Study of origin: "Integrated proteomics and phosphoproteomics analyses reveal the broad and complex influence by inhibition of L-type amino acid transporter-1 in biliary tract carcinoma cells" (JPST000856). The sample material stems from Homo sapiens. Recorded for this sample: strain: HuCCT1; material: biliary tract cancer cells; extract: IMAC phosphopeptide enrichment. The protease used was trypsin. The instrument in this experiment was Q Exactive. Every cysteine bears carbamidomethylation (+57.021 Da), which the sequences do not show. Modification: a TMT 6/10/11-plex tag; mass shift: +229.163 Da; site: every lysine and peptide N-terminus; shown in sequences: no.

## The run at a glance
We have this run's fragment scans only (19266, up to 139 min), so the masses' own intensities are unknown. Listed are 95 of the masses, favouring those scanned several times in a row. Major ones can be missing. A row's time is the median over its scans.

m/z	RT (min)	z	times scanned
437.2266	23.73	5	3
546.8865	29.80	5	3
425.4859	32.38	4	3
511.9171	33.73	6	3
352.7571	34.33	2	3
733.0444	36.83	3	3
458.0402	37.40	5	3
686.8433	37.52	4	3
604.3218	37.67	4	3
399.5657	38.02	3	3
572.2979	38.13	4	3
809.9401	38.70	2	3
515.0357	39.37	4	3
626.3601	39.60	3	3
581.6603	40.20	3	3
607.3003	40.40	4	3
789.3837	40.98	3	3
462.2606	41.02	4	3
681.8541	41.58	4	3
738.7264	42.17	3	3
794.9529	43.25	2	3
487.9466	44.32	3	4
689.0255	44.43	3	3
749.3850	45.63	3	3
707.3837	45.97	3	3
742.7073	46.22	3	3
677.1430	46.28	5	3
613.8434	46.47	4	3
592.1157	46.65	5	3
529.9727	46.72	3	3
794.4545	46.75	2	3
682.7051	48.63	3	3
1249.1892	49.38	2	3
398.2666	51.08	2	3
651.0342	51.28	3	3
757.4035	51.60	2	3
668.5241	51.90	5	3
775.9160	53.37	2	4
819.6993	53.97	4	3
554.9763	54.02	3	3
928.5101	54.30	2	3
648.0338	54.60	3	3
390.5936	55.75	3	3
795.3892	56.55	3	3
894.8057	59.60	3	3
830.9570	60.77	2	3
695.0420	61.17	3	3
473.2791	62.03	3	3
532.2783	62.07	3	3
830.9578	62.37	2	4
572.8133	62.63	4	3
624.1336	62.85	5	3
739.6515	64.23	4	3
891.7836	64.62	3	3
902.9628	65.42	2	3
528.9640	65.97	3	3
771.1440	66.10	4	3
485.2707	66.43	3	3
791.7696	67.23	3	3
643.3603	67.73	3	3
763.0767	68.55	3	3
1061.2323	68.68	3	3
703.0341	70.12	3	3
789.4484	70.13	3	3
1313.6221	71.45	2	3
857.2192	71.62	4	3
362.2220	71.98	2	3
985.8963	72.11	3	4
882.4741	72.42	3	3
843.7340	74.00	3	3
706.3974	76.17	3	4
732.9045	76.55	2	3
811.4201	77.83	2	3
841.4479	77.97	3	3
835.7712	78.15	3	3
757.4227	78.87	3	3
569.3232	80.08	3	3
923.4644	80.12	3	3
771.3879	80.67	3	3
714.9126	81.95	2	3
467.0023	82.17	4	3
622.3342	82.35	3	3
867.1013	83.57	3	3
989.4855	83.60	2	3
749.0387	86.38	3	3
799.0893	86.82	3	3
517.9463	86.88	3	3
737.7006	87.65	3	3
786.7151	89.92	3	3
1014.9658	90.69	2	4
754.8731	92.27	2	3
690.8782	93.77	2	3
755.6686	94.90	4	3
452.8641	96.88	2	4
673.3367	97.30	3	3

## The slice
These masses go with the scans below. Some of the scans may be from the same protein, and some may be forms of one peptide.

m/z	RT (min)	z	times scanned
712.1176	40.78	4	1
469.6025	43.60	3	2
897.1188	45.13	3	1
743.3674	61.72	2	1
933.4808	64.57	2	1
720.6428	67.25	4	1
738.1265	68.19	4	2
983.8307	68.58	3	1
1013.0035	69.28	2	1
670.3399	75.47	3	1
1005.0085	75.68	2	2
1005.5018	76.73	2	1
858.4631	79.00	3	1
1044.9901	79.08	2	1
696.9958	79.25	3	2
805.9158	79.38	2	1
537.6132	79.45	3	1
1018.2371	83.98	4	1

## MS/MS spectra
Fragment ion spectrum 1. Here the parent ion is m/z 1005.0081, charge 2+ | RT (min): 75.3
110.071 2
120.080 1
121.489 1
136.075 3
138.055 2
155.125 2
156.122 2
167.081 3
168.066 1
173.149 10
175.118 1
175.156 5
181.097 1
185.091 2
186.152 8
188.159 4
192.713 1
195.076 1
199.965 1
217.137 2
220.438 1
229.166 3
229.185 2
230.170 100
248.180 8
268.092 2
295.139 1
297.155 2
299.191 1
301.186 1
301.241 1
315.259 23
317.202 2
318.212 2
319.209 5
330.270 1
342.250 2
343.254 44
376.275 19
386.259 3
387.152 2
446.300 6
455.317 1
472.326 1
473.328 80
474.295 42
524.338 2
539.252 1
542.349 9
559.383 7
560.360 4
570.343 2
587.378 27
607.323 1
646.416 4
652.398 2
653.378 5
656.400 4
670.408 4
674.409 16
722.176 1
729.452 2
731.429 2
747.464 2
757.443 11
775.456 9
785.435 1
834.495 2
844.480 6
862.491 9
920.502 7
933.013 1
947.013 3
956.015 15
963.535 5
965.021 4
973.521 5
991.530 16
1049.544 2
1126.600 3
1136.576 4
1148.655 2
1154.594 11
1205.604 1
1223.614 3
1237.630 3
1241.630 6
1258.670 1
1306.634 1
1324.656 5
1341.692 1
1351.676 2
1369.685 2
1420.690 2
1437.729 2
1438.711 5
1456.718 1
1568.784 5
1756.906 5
Interpretation: LMLSTSEYSQS(ph)PK, very high
From: TP53-binding protein 1 (TP53BP1, Q12888)
Matched peaks: imm(Y) 136.075 | whole tag 230.170 | a1 315.259 | b1 343.254 | y1 376.275 | a2 446.300 | y2-H2O 455.317 | y2 473.328 | b2 474.295 | y3-H3PO4 542.349 | a3 559.383 | b3 587.378 | a4 646.416 | b4-H2O 656.400 | y4-H3PO4 670.408 | b4 674.409 | a5 747.464 | b5-H2O 757.443 | b5 775.456 | a6 834.495 | b6-H2O 844.480 | b6 862.491 | y6-H3PO4 920.502 | precursor-H3PO4++ 956.015 | a7 963.535 | b7-H2O 973.521 | b7 991.530 | y7-H3PO4 1049.544 | a8 1126.600 | b8-H2O 1136.576 | b8 1154.594 | b9-H2O 1223.614 | y9-H3PO4 1237.630 | b9 1241.630 | y10-H3PO4 1324.656 | a10 1341.692 | b10-H2O 1351.676 | b10 1369.685 | y11-H3PO4 1437.729 | b11-H3PO4 1438.711 | y12-H3PO4 1568.784

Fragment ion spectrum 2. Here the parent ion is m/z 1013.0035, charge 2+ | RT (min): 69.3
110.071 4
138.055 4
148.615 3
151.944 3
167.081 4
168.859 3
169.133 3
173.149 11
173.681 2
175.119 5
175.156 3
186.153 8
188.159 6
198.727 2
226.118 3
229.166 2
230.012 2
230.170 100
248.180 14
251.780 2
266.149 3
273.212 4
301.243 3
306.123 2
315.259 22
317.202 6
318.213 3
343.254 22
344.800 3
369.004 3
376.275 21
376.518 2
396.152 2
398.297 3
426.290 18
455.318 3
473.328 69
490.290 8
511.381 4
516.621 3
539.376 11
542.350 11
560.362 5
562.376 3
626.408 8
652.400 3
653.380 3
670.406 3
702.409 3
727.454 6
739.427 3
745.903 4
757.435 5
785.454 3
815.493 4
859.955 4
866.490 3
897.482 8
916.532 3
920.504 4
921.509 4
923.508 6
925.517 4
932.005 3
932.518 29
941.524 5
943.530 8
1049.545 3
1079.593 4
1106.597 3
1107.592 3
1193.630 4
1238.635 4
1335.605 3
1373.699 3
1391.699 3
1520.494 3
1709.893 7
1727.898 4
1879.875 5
Against scan 1, the neutral mass is about 15.99 Da heavier. Shared peaks include that scan's b1, y1 and y2. Moved by the same mass: scan 1's b2 to 490.290.
Interpretation: LM(ox)LSTSEYS(ph)QSPK, low; LM(ox)LSTSEYSQS(ph)PK, very low
Localization is not certain.
From: TP53-binding protein 1 (TP53BP1, Q12888)
Matched peaks (top candidate): whole tag 230.170 | a1 315.259 | b1 343.254 | y1 376.275 | b2-CH4SO 426.290 | y2-H2O 455.318 | y2 473.328 | b2 490.290 | b3-CH4SO 539.376 | y3-H2O 542.350 | y3 560.362 | b4-CH4SO 626.408 | y4-H2O 670.406 | b5-CH4SO 727.454 | y5-H3PO4 757.435 | y6-H3PO4 920.504 | y6-H3PO4 iso1 921.509 | b7-CH4SO 943.530 | y7-H3PO4 1049.545 | b8-CH4SO 1106.597 | b8-CH4SO iso1 1107.592 | y9 1335.605

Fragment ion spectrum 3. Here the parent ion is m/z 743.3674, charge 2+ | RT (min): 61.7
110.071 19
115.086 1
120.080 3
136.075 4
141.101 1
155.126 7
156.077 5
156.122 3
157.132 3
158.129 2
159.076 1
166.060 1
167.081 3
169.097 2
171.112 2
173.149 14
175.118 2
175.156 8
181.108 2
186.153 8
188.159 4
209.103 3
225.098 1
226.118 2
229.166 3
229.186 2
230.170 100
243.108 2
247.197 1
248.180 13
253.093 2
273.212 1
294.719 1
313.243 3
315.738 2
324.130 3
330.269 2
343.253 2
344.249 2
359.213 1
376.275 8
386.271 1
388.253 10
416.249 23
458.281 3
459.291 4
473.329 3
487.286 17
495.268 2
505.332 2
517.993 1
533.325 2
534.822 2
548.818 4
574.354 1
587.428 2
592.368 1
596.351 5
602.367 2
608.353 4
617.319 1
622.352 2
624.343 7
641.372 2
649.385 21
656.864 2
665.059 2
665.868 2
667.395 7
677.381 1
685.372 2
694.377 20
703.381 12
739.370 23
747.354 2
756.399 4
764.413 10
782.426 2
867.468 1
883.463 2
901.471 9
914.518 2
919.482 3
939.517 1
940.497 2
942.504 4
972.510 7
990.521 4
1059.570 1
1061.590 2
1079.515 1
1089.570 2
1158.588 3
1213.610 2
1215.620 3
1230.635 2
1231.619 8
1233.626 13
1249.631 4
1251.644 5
Interpretation: S(ph)RSVSDSSVPR, moderate; SRS(ph)VSDSSVPR, very low
Localization is not certain.
From: Bridge-like lipid transfer protein family member 1 (BLTP1, Q2LD37), if the peptide is right
Matched peaks (top candidate): y1 175.118 | whole tag 230.170 | y4 458.281 | precursor-H3PO4++ 694.377 | b4 739.370 | y7 747.354 | y10 1089.570

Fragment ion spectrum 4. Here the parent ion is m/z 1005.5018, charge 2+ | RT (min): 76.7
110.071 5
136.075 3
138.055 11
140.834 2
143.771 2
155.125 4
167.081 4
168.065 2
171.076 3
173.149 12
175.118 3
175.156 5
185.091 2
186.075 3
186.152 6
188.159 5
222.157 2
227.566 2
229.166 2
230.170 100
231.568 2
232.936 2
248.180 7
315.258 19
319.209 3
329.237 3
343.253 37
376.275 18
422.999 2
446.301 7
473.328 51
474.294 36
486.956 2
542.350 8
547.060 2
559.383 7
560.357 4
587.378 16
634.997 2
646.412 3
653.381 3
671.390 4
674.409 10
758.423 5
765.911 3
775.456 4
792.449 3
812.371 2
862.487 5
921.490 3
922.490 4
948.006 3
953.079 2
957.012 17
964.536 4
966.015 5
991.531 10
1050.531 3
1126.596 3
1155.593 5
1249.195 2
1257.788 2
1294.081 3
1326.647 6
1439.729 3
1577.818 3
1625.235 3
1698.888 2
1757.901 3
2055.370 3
Interpretation: LMLSTSEY(ph)SQSPK via the M+1 peak, low; LMLSTSEYS(ph)QSPK via the M+1 peak, low; LMLSTSEY(ph)SQ(deam)SPK, very low
From: TP53-binding protein 1 (TP53BP1, Q12888)
Matched peaks (top candidate): imm(Y) 136.075 | int. SP-H2O 167.081 | int. SP 185.091 | whole tag 230.170 | a1 315.258 | b1 343.253 | y1 376.275 | a2 446.301 | y2 473.328 | b2 474.294 | y3-H2O 542.350 | a3 559.383 | y3 560.357 | b3 587.378 | a4 646.412 | y4-NH3 671.390 | b4 674.409 | y5-NH3 758.423 | b5 775.456 | b6 862.487 | b7 991.531

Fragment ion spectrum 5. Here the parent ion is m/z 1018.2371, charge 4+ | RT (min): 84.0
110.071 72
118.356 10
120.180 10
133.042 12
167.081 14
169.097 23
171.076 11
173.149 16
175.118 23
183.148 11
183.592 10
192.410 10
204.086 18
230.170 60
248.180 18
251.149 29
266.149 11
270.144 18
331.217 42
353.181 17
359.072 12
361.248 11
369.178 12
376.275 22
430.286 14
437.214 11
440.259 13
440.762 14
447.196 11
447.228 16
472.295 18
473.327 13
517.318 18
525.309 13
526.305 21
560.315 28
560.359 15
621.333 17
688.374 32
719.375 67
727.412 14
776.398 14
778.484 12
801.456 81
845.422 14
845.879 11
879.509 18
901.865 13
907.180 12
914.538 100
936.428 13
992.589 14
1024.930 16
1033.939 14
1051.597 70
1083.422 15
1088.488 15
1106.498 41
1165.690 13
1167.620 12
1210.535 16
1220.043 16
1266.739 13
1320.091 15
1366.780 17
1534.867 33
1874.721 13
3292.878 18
Interpretation: TVSSDGCST(ph)PSREEGGCSLASTPATTLHLLQLSGQR, low; TVSSDGCS(ph)TPSREEGGCSLASTPATTLHLLQLSGQR, very low; TVSSDGCSTPS(ph)REEGGCSLASTPATTLHLLQLSGQR, very low
Localization is not certain.
From: TP53-binding protein 1 (TP53BP1, Q12888), if the peptide is right
Matched peaks (top candidate): imm(H) 110.071 | imm(C(cam)) 133.042 | int. PA 169.097 | y1 175.118 | whole tag 230.170 | int. LH 251.149 | int. TPA 270.144 | b1 331.217 | b2 430.286 | y4 447.228 | b3 517.318 | y9++ 526.305 | y5 560.315 | int. PATTLH 621.333 | y6 688.374 | b5 719.375 | b6 776.398 | y7 801.456 | b14++ 901.865 | y8 914.538 | b7 936.428 | y9 1051.597 | b9-H3PO4 1106.498 | y12 1366.780 | y14 1534.867

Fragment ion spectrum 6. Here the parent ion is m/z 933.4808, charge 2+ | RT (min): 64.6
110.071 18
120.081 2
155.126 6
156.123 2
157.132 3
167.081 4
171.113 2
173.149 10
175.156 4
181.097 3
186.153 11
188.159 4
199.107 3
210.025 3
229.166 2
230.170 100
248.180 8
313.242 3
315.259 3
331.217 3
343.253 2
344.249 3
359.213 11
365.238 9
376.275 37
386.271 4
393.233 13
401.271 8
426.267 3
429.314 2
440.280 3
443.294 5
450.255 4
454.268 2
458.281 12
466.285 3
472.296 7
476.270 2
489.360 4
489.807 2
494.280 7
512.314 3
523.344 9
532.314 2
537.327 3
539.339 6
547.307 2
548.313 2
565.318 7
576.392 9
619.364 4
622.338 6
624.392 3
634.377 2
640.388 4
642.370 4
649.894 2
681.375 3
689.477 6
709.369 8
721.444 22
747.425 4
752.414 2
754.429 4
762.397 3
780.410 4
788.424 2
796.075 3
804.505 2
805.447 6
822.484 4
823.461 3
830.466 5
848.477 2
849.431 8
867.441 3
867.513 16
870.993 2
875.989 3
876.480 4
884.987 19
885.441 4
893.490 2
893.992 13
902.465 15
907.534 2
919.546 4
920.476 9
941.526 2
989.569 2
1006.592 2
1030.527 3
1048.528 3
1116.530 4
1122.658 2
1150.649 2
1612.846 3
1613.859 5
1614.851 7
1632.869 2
Interpretation: YTAGSAS(ph)PTPTFK, high
From: Bridge-like lipid transfer protein family member 1 (BLTP1, Q2LD37)
Matched peaks: imm(F) 120.081 | whole tag 230.170 | a1 365.238 | y1 376.275 | b1 393.233 | a2 466.285 | b2-H2O 476.270 | b2 494.280 | y2 523.344 | a3 537.327 | b3-H2O 547.307 | b3 565.318 | b4 622.338 | y3 624.392 | a5 681.375 | b5 709.369 | y4 721.444 | a6 752.414 | b6-H2O 762.397 | b6 780.410 | y5 822.484 | b7-H3PO4 849.431 | y6 919.546

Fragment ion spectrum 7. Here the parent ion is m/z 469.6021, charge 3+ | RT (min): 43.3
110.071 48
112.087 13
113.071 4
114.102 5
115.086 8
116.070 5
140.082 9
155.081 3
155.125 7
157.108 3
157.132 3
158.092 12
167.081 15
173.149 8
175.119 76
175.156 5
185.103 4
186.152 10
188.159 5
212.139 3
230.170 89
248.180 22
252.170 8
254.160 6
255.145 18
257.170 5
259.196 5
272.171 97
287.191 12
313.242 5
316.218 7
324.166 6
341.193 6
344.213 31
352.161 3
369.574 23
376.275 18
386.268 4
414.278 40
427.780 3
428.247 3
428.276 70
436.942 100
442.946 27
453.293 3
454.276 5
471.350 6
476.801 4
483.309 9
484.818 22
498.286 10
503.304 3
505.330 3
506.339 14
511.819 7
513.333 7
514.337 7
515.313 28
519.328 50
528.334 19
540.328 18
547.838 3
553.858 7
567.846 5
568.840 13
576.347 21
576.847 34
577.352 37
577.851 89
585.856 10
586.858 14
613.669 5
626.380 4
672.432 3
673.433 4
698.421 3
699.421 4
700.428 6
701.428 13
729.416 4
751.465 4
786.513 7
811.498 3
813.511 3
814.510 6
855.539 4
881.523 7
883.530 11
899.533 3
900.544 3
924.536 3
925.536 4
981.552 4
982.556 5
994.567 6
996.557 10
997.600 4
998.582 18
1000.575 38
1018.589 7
Interpretation: GGPGKLS(ph)PR, very high
From: TP53-binding protein 1 (TP53BP1, Q12888)
Matched peaks: imm(R-NH3) 112.087 | y1-H2O 157.108 | y1-NH3 158.092 | y1 175.119 | whole tag 230.170 | y2-H2O 254.160 | y2-NH3 255.145 | a1 259.196 | y2 272.171 | b1 287.191 | a2 316.218 | y3-H3PO4 341.193 | b2 344.213 | b5++ 428.276 | precursor-H3PO4+++ 436.942 | y4-H3PO4 454.276 | y7-H3PO4++ 483.309 | b6++ 484.818 | b4 498.286 | y8-H3PO4++ 511.819 | b7-H3PO4++ 519.328 | b5 855.539

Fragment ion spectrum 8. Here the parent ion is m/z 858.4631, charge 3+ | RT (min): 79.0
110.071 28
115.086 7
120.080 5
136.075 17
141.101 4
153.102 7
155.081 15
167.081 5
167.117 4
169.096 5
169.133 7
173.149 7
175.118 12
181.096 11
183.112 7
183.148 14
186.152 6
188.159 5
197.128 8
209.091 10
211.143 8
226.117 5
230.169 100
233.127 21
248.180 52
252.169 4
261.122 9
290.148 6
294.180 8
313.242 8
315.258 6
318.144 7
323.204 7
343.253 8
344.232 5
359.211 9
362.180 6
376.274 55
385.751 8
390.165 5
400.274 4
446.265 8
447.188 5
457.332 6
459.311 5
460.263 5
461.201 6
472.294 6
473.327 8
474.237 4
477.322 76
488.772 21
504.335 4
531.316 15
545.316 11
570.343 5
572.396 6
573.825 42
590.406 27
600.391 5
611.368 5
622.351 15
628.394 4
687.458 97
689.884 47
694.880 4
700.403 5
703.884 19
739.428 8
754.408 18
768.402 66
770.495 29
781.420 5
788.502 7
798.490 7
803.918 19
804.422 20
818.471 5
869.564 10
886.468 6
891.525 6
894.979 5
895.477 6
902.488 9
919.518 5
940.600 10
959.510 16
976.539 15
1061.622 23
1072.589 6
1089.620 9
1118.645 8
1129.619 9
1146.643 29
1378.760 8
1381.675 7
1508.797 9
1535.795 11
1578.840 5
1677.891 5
Interpretation: LREQYGLGPYEAVT(ph)PLTK, very high
From: TP53-binding protein 1 (TP53BP1, Q12888)
Matched peaks: imm(Y) 136.075 | int. GP 155.081 | int. PL-CO 183.148 | int. PL 211.143 | whole tag 230.169 | int. PY-CO 233.127 | int. PY 261.122 | a1 315.258 | int. GPY 318.144 | b1 343.253 | y4++ 344.232 | y1 376.274 | y5-H3PO4++ 385.751 | int. PYE 390.165 | int. GPYE 447.188 | y2-H2O 459.311 | b5++ 460.263 | int. PYEA 461.201 | y2 477.322 | b6++ 488.772 | b7++ 545.316 | y3-H2O 572.396 | b8++ 573.825 | y3 590.406 | b3-NH3 611.368 | b9++ 622.351 | b3 628.394 | y4 687.458 | b10-H2O++ 694.880 | b10++ 703.884 | b4-NH3 739.428 | b11++ 768.402 | y5-H3PO4 770.495 | b12++ 803.918 | b12++ iso1 804.422 | y6-H3PO4 869.564 | a5 891.525 | b14-H3PO4++ 894.979 | b14-H3PO4++ iso1 895.477 | b5-NH3 902.488 | b5 919.518 | y7-H3PO4 940.600 | b6-NH3 959.510 | b6 976.539 | a7 1061.622 | b7-NH3 1072.589 | b7 1089.620 | a8 1118.645 | b8-NH3 1129.619 | b8 1146.643 | b11 1535.795

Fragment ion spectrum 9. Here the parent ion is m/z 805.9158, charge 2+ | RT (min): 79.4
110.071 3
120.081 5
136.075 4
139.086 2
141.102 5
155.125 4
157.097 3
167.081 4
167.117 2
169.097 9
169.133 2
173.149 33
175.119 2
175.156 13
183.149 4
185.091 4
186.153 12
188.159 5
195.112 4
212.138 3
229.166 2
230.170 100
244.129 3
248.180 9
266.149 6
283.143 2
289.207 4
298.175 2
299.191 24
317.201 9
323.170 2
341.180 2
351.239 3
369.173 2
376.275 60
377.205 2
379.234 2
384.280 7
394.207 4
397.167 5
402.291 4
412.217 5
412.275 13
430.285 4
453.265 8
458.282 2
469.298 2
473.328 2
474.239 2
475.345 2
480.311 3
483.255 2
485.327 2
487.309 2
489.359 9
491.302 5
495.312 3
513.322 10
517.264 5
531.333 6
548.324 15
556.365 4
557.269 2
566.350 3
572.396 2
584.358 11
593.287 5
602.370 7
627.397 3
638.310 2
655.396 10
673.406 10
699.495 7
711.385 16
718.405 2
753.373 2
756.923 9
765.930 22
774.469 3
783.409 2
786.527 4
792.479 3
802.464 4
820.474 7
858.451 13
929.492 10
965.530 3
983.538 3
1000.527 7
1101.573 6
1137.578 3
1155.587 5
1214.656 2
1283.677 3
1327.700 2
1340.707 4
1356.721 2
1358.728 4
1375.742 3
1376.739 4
Interpretation: S(ph)LTAAFYGDK, very high
From: Bridge-like lipid transfer protein family member 1 (BLTP1, Q2LD37)
Matched peaks: imm(F) 120.081 | imm(Y) 136.075 | whole tag 230.170 | int. TAA 244.129 | a1 369.173 | y1 376.275 | b1 397.167 | b2-H3PO4 412.275 | y2 491.302 | b3-H3PO4 513.322 | y3 548.324 | b4-H3PO4 584.358 | b3-H2O 593.287 | b5-H3PO4 655.396 | y4 711.385 | b5 753.373 | precursor-H3PO4++ 756.923 | b6-H3PO4 802.464 | y5 858.451 | y6 929.492 | b7-H3PO4 965.530 | y7 1000.527 | y8 1101.573 | b9-H3PO4 1137.578 | y9 1214.656

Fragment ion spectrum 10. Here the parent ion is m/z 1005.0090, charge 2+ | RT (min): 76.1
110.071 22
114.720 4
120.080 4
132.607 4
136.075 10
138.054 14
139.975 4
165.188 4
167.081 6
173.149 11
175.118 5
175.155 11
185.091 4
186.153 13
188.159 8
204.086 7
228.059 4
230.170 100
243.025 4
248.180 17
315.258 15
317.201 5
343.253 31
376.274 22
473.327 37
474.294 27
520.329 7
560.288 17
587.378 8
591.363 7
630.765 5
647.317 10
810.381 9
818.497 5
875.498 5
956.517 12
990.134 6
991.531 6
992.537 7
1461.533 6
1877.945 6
The same precursor as scan 1. Shared peaks include that scan's b1, b2, b3, b7, y1 and y2.
Interpretation: LMLSTSEYSQS(ph)PK, moderate; LMLSTSEY(ph)SQSPK, very low; LMLSTSEYS(ph)QSPK, very low
Localization is not certain.
From: TP53-binding protein 1 (TP53BP1, Q12888)
Matched peaks (top candidate): imm(Y) 136.075 | whole tag 230.170 | a1 315.258 | b1 343.253 | y1 376.274 | y2 473.327 | b2 474.294 | b3 587.378 | b7 991.531 | b7 iso1 992.537

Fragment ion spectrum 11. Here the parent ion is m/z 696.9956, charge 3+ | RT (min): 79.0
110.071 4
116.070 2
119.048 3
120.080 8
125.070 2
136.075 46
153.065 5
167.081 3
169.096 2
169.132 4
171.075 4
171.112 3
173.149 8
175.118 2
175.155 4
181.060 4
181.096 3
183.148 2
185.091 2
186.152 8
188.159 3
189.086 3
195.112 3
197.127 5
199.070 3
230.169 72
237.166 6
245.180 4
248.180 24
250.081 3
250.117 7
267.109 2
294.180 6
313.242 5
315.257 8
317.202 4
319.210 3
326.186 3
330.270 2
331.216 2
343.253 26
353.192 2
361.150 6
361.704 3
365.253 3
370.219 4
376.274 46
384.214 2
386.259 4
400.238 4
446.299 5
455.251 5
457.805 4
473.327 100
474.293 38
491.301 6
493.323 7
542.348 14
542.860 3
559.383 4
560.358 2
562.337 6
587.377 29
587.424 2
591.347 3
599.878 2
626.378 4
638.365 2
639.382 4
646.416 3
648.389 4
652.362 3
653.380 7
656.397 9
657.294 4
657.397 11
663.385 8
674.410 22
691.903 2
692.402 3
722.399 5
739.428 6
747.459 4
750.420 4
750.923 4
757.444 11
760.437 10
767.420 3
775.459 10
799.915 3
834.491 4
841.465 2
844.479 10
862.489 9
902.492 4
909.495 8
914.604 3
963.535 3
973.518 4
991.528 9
Relative to scan 1, the neutral mass is about 79.96 Da heavier. Recurring here: that scan's b2, b3, b4, b5, b6, b7, y1 and y2.
Interpretation: LMLSTSEYS(ph)QS(ph)PK, moderate; LMLSTSEY(ph)SQS(ph)PK, very low; LMLSTSEY(ph)S(ph)QSPK, very low
Localization is not certain.
From: TP53-binding protein 1 (TP53BP1, Q12888)
Matched peaks (top candidate): imm(Y) 136.075 | int. ST-H2O 171.075 | int. ST 189.086 | whole tag 230.169 | y2++ 237.166 | a1 315.257 | b1 343.253 | y1 376.274 | a2 446.299 | y2 473.327 | b2 474.293 | y3-H3PO4 542.348 | a3 559.383 | b3 587.377 | a4 646.416 | b4-H2O 656.397 | b4 674.410 | a5 747.459 | b5-H2O 757.444 | b5 775.459 | a6 834.491 | b6-H2O 844.479 | b6 862.489 | a7 963.535 | b7-H2O 973.518 | b7 991.528

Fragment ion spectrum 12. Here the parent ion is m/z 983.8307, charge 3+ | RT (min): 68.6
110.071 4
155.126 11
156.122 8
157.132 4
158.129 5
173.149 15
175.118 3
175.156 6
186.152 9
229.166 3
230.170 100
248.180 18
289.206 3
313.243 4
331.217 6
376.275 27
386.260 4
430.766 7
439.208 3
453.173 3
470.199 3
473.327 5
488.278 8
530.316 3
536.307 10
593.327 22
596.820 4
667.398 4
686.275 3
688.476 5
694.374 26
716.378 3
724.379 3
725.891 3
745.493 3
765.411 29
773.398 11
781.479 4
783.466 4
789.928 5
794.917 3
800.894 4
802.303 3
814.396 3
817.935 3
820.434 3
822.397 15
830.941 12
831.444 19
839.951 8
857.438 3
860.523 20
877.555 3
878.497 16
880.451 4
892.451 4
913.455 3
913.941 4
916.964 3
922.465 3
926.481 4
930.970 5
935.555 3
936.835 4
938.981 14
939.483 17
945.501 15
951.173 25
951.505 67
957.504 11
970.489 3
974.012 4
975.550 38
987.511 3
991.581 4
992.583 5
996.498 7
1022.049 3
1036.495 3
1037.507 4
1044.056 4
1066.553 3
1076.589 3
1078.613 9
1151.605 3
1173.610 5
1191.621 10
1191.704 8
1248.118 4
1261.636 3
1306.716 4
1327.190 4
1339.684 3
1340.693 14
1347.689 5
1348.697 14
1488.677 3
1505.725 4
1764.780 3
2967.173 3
Interpretation: TKGDDTDT(ph)RDDISILATGCK, very high
From: TP53-binding protein 1 (TP53BP1, Q12888)
Matched peaks: whole tag 230.170 | b1 331.217 | y1 376.275 | b4++ 430.766 | b5++ 488.278 | int. KGD 530.316 | y2 536.307 | y3 593.327 | b2 688.476 | y4 694.374 | b3 745.493 | y5 765.411 | b10-H3PO4++ 773.398 | y13-H3PO4++ 830.941 | y13-H3PO4++ iso1 831.444 | b4 860.523 | y6 878.497 | b13-H3PO4++ 930.970 | y15-H3PO4++ 938.981 | y15-H3PO4++ iso1 939.483 | precursor-H3PO4+++ 951.173 | precursor-H3PO4+++ iso1 951.505 | b5 975.550 | b14-H3PO4++ 987.511 | y7 991.581 | y16-H3PO4++ 996.498 | b14++ 1036.495 | b15-H3PO4++ 1044.056 | b6 1076.589 | y8 1078.613 | b7-H2O 1173.610 | b7 1191.621 | y9 1191.704 | y10 1306.716

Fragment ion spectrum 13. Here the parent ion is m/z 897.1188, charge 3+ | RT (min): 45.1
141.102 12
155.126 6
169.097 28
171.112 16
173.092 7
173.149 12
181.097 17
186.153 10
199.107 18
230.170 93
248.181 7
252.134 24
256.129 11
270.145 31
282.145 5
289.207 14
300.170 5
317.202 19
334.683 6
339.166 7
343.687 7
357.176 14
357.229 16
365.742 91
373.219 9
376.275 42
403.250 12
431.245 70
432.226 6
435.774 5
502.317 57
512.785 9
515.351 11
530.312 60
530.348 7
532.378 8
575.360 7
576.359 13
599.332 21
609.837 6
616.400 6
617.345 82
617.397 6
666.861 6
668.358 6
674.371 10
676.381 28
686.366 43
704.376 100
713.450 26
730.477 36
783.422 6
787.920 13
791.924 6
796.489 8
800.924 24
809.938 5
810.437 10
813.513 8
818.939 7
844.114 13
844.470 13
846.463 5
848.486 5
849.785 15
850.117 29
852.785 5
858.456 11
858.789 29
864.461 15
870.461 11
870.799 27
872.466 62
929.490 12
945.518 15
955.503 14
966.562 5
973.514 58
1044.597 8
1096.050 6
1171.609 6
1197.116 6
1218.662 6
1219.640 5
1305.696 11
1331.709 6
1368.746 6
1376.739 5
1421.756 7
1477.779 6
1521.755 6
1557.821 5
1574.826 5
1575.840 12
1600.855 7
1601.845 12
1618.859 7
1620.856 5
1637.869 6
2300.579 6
Interpretation: SNVSSPATPTASSSSSTT(ph)PTRK, moderate; SNVSSPATPTAS(ph)SSSSTTPTRK, very low
Localization is not certain.
From: TP53-binding protein 1 (TP53BP1, Q12888), if the peptide is right
Matched peaks (top candidate): int. PA-CO 141.102 | int. PA 169.097 | int. TP-CO 171.112 | int. AT 173.092 | int. TP-H2O 181.097 | int. TP 199.107 | whole tag 230.170 | int. PAT-H2O 252.134 | int. SPA 256.129 | int. PAT 270.145 | a1 289.207 | b1 317.202 | int. SPAT 357.176 | y4-NH3++ 357.229 | y4++ 365.742 | y1 376.275 | a2 403.250 | b2 431.245 | a3 502.317 | y2-NH3 515.351 | b3 530.312 | y2 532.378 | b4-H2O 599.332 | y3-NH3 616.400 | b4 617.345 | a5 676.381 | b5-H2O 686.366 | b5 704.376 | y4-NH3 713.450 | y4 730.477 | b6-H2O 783.422 | y14-H3PO4++ 809.938 | y14-H3PO4++ iso1 810.437 | y5-H3PO4 813.513 | a7 844.470 | precursor-H3PO4+++ 864.461 | b7 872.466 | a8 945.518 | b8-H2O 955.503 | b8 973.514 | b10 1171.609 | y14-H3PO4 1618.859

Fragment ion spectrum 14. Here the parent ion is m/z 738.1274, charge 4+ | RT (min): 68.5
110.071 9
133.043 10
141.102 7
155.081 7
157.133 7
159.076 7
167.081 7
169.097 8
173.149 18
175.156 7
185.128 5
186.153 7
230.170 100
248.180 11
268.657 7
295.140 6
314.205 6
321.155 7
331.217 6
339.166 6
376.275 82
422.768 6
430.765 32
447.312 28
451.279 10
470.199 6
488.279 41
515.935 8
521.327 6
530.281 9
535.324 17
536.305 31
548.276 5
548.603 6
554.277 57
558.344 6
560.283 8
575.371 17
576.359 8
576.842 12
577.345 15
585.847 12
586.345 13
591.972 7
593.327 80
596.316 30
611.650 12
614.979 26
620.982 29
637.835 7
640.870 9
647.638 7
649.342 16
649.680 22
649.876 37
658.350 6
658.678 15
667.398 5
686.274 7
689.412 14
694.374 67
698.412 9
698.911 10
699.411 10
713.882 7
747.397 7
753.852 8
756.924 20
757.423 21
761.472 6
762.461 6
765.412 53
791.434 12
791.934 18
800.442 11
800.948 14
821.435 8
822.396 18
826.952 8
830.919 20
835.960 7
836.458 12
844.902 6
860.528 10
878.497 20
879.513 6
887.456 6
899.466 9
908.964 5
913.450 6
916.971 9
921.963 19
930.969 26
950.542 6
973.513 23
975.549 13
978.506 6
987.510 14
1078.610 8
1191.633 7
Same neutral mass as scan 12, at another charge and at about the same time. Recurring here: that scan's b7, y1, y2, y3, y4, y5, y6 and y8.
Interpretation: TKGDDTDT(ph)RDDISILATGCK, very high
From: TP53-binding protein 1 (TP53BP1, Q12888)
Matched peaks: imm(C(cam)) 133.043 | whole tag 230.170 | y2++ 268.657 | int. ISI 314.205 | b1 331.217 | y1 376.275 | b4++ 430.765 | b5++ 488.279 | y2 536.305 | y3 593.327 | b7++ 596.316 | b8-H3PO4++ 637.835 | y4 694.374 | y5-H2O 747.397 | y5 765.412 | b11-H3PO4++ 830.919 | b4 860.528 | y6 878.497 | b12-H3PO4++ 887.456 | b13-H3PO4++ 930.969 | b5 975.549 | b14-H3PO4++ 987.510 | y8 1078.610 | b7 1191.633

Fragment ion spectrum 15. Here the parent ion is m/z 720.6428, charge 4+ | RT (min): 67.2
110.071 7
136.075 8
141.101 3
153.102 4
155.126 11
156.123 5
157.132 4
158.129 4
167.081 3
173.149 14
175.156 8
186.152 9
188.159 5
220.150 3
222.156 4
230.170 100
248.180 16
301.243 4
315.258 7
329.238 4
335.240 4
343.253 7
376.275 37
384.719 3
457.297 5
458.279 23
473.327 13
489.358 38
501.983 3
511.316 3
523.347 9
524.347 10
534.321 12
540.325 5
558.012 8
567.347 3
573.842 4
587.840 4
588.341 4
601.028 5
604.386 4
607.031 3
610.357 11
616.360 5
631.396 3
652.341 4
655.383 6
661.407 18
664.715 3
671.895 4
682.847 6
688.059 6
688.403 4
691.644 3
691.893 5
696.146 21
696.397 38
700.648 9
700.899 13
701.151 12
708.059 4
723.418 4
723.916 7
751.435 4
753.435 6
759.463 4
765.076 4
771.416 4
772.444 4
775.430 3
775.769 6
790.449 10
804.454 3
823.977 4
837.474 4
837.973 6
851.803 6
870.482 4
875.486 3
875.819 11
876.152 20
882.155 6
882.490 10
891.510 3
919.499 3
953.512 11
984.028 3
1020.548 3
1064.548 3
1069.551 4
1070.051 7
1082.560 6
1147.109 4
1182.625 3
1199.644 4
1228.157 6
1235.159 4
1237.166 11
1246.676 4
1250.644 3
Interpretation: LDTKEEKS(ph)VEYEGDLK, very high
From: TP53-binding protein 1 (TP53BP1, Q12888)
Matched peaks: imm(Y) 136.075 | whole tag 230.170 | a1 315.258 | b1 343.253 | y1 376.275 | b2 458.279 | y2 489.358 | b7+++ 511.316 | b6++ 587.840 | b6++ iso1 588.341 | y3 604.386 | y4 661.407 | precursor-H3PO4++++ 696.146 | precursor-H3PO4++++ iso1 696.397 | y5-H2O 772.444 | y5 790.449 | y10-H3PO4++ 804.454 | y6 953.512 | y7-H2O 1064.548 | y7 1082.560 | b14-H3PO4++ 1147.109 | y9-H3PO4 1250.644

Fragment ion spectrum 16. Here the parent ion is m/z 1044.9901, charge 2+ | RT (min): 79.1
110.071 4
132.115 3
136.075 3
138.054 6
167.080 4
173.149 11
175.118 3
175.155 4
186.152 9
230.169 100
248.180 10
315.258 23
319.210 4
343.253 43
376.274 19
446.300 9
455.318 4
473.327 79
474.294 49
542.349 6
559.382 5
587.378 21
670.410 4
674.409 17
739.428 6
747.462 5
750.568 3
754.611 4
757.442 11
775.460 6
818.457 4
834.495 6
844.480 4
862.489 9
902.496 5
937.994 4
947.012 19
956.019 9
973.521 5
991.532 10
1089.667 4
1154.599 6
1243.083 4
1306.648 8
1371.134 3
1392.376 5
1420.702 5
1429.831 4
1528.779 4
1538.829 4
Relative to scan 1, the neutral mass is about 79.96 Da heavier. The peaks in common include that scan's b3, b4, b5, b6, b7, b8, y1 and y2.
Interpretation: LMLSTSEYS(ph)QS(ph)PK, high
From: TP53-binding protein 1 (TP53BP1, Q12888)
Matched peaks: imm(Y) 136.075 | whole tag 230.169 | a1 315.258 | b1 343.253 | y1 376.274 | a2 446.300 | y2-H2O 455.318 | y2 473.327 | b2 474.294 | y3-H3PO4 542.349 | a3 559.382 | b3 587.378 | y4-H3PO4 670.410 | b4 674.409 | a5 747.462 | b5-H2O 757.442 | b5 775.460 | a6 834.495 | b6-H2O 844.480 | b6 862.489 | b7-H2O 973.521 | b7 991.532 | b8 1154.599

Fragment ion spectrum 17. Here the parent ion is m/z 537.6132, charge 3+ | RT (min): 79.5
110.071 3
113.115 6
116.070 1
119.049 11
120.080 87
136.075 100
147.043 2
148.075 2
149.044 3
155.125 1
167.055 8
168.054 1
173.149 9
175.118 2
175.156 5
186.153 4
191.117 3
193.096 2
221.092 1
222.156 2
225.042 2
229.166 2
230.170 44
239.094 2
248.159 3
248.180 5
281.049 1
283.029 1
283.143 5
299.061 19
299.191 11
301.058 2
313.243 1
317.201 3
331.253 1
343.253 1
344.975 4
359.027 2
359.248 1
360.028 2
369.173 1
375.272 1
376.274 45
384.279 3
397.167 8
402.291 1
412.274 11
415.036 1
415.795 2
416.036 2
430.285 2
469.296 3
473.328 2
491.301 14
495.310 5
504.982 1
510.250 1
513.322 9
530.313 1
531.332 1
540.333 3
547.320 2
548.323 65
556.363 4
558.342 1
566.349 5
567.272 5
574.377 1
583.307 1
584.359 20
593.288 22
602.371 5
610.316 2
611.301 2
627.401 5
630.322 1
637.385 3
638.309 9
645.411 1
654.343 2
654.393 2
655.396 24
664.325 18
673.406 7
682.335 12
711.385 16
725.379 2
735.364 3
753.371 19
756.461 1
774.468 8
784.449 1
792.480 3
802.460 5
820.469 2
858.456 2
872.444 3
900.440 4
The same neutral mass as scan 9, at another charge and at about the same time. Recurring here: scan 9's b1, b5, y1, y2, y3, y4 and y5.
Interpretation: S(ph)LTAAFYGDK, high
From: Bridge-like lipid transfer protein family member 1 (BLTP1, Q2LD37)
Matched peaks: imm(F) 120.080 | imm(Y) 136.075 | int. YG-CO 193.096 | int. YG 221.092 | whole tag 230.170 | y1-NH3 359.248 | a1 369.173 | y1 376.274 | b1 397.167 | b2-H3PO4 412.274 | y2 491.301 | b2 510.250 | b3-H3PO4 513.322 | y3-H2O 530.313 | y3 548.323 | a3 583.307 | b4-H3PO4 584.359 | b3-H2O 593.288 | b3 611.301 | a4 654.343 | b5-H3PO4 655.396 | b4-H2O 664.325 | b4 682.335 | y4 711.385 | a5 725.379 | b5-H2O 735.364 | b5 753.371 | b6-H3PO4 802.460 | y5 858.456 | a6 872.444 | b6 900.440

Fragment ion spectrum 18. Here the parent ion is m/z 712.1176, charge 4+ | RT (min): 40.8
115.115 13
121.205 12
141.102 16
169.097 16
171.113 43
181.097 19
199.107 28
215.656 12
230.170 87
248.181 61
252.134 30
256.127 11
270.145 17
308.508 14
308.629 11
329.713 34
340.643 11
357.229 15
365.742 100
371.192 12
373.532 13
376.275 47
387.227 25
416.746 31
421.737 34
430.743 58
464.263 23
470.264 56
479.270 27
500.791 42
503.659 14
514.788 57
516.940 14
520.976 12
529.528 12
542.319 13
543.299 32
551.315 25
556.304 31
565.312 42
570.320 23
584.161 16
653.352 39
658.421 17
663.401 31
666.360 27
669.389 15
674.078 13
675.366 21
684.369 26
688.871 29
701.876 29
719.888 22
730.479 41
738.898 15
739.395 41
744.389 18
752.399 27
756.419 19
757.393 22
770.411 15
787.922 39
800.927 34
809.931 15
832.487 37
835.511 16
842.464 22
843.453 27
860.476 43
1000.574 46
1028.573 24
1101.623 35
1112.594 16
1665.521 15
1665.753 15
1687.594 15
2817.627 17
Interpretation: RSNVSSPATPT(ph)ASSSSSTTPTRK, very low; RSNVSSPATPTASSSSSTT(ph)PTRK, very low; RSNVSSPAT(ph)PTASSSSSTTPTRK, very low; RSNVSSPATPTASS(ph)SSSTTPTRK, very low
Localization is not certain.
From: TP53-binding protein 1 (TP53BP1, Q12888), if the peptide is right
Matched peaks (top candidate): whole tag 230.170 | int. PAT-H2O 252.134 | int. SPA 256.127 | int. PAT 270.145 | y4-NH3++ 357.229 | y4++ 365.742 | int. VSSP 371.192 | y1 376.275 | b5++ 387.227 | b6-H2O++ 421.737 | b6++ 430.743 | b7-H2O++ 470.264 | b7++ 479.270 | b8++ 514.788 | b9-H2O++ 556.304 | b9++ 565.312 | b3-NH3 570.320 | b4-NH3 669.389 | y11-H2O++ 675.366 | y11++ 684.369 | y12++ 719.888 | y4 730.479 | b5-NH3 756.419 | y14-H3PO4++ 809.931 | a6 832.487 | b6-H2O 842.464 | b6-NH3 843.453 | b6 860.476 | a8 1000.574 | b8 1028.573 | b9-NH3 1112.594

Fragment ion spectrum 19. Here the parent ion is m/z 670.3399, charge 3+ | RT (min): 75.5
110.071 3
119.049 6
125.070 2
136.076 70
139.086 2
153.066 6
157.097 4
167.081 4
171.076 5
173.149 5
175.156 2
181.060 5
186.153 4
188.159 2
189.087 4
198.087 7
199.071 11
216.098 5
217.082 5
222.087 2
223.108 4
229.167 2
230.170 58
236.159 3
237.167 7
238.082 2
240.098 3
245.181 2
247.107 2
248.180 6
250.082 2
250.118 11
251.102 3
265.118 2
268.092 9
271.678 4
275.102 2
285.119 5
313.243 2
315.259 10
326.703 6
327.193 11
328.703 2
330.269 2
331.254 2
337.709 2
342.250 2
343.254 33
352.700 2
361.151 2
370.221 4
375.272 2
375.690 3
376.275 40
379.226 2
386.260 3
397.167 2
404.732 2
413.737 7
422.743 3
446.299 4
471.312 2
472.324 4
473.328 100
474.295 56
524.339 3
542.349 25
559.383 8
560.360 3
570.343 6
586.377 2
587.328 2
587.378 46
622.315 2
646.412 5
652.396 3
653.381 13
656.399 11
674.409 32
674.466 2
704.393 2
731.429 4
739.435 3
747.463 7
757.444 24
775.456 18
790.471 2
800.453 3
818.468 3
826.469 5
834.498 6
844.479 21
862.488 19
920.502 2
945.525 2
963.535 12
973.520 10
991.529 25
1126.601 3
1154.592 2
Same neutral mass as scan 1, in a different charge state and at about the same time. The peaks in common include that scan's b3, b4, b5, b6, b7, b8, y1 and y2.
Interpretation: LMLSTSEYSQS(ph)PK, very high
From: TP53-binding protein 1 (TP53BP1, Q12888)
Matched peaks: imm(Y) 136.076 | int. ST-H2O 171.076 | int. ST 189.087 | int. SQ-H2O 198.087 | int. SE-H2O 199.071 | int. SQ 216.098 | int. SE 217.082 | int. YS-CO 223.108 | whole tag 230.170 | y2++ 237.167 | int. YS 251.102 | y3-H3PO4++ 271.678 | a1 315.259 | b1 343.254 | y4-H2O++ 375.690 | y1 376.275 | y5-H3PO4++ 379.226 | a2 446.299 | y2 473.328 | b2 474.295 | y3-H3PO4 542.349 | a3 559.383 | b3 587.378 | y3-H2O 622.315 | a4 646.412 | b4-H2O 656.399 | b4 674.409 | a5 747.463 | b5-H2O 757.444 | b5 775.456 | a6 834.498 | b6-H2O 844.479 | b6 862.488 | y6-H3PO4 920.502 | a7 963.535 | b7-H2O 973.520 | b7 991.529 | a8 1126.601 | b8 1154.592

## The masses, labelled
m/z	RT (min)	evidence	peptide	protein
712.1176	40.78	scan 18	RSNVSSPATPT(ph)ASSSSSTTPTRK (only a guess)	TP53BP1, if the peptide is right
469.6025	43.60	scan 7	GGPGKLS(ph)PR	TP53BP1
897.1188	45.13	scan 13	SNVSSPATPTASSSSSTT(ph)PTRK (uncertain)	TP53BP1, if the peptide is right
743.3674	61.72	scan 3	S(ph)RSVSDSSVPR (uncertain)	BLTP1, if the peptide is right
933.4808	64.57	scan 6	YTAGSAS(ph)PTPTFK	BLTP1
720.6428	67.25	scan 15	LDTKEEKS(ph)VEYEGDLK	TP53BP1
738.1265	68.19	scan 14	TKGDDTDT(ph)RDDISILATGCK	TP53BP1
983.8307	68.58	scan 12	TKGDDTDT(ph)RDDISILATGCK	TP53BP1
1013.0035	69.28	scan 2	LM(ox)LSTSEYS(ph)QSPK (site uncertain)	TP53BP1
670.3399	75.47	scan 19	LMLSTSEYSQS(ph)PK	TP53BP1
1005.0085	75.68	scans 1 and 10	LMLSTSEYSQS(ph)PK	TP53BP1
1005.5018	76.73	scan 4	LMLSTSEY(ph)SQSPK via the M+1 peak (modification uncertain)	TP53BP1
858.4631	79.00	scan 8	LREQYGLGPYEAVT(ph)PLTK	TP53BP1
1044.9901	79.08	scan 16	LMLSTSEYS(ph)QS(ph)PK	TP53BP1
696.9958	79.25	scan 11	LMLSTSEYS(ph)QS(ph)PK (site uncertain)	TP53BP1
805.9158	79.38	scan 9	S(ph)LTAAFYGDK	BLTP1
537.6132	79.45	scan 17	S(ph)LTAAFYGDK	BLTP1
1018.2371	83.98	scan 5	TVSSDGCST(ph)PSREEGGCSLASTPATTLHLLQLSGQR (uncertain)	TP53BP1, if the peptide is right

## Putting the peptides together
- Scans 1, 2, 4, 7, 8, 10, 11, 12, 14, 15, 16 and 19: 5 peptides of TP53-binding protein 1 (TP53BP1, Q12888). These scans cover residues 515-527, 586-605, 802-817, 1356-1364 and 1596-1613 of its 1972 residues. Scans 5, 13 and 18 may belong here too.
- Scans 6, 9 and 17: 2 peptides of Bridge-like lipid transfer protein family member 1 (BLTP1, Q2LD37). These scans cover residues 1323-1332 and 2597-2609 of its 5005 residues. Scan 3 may belong here too.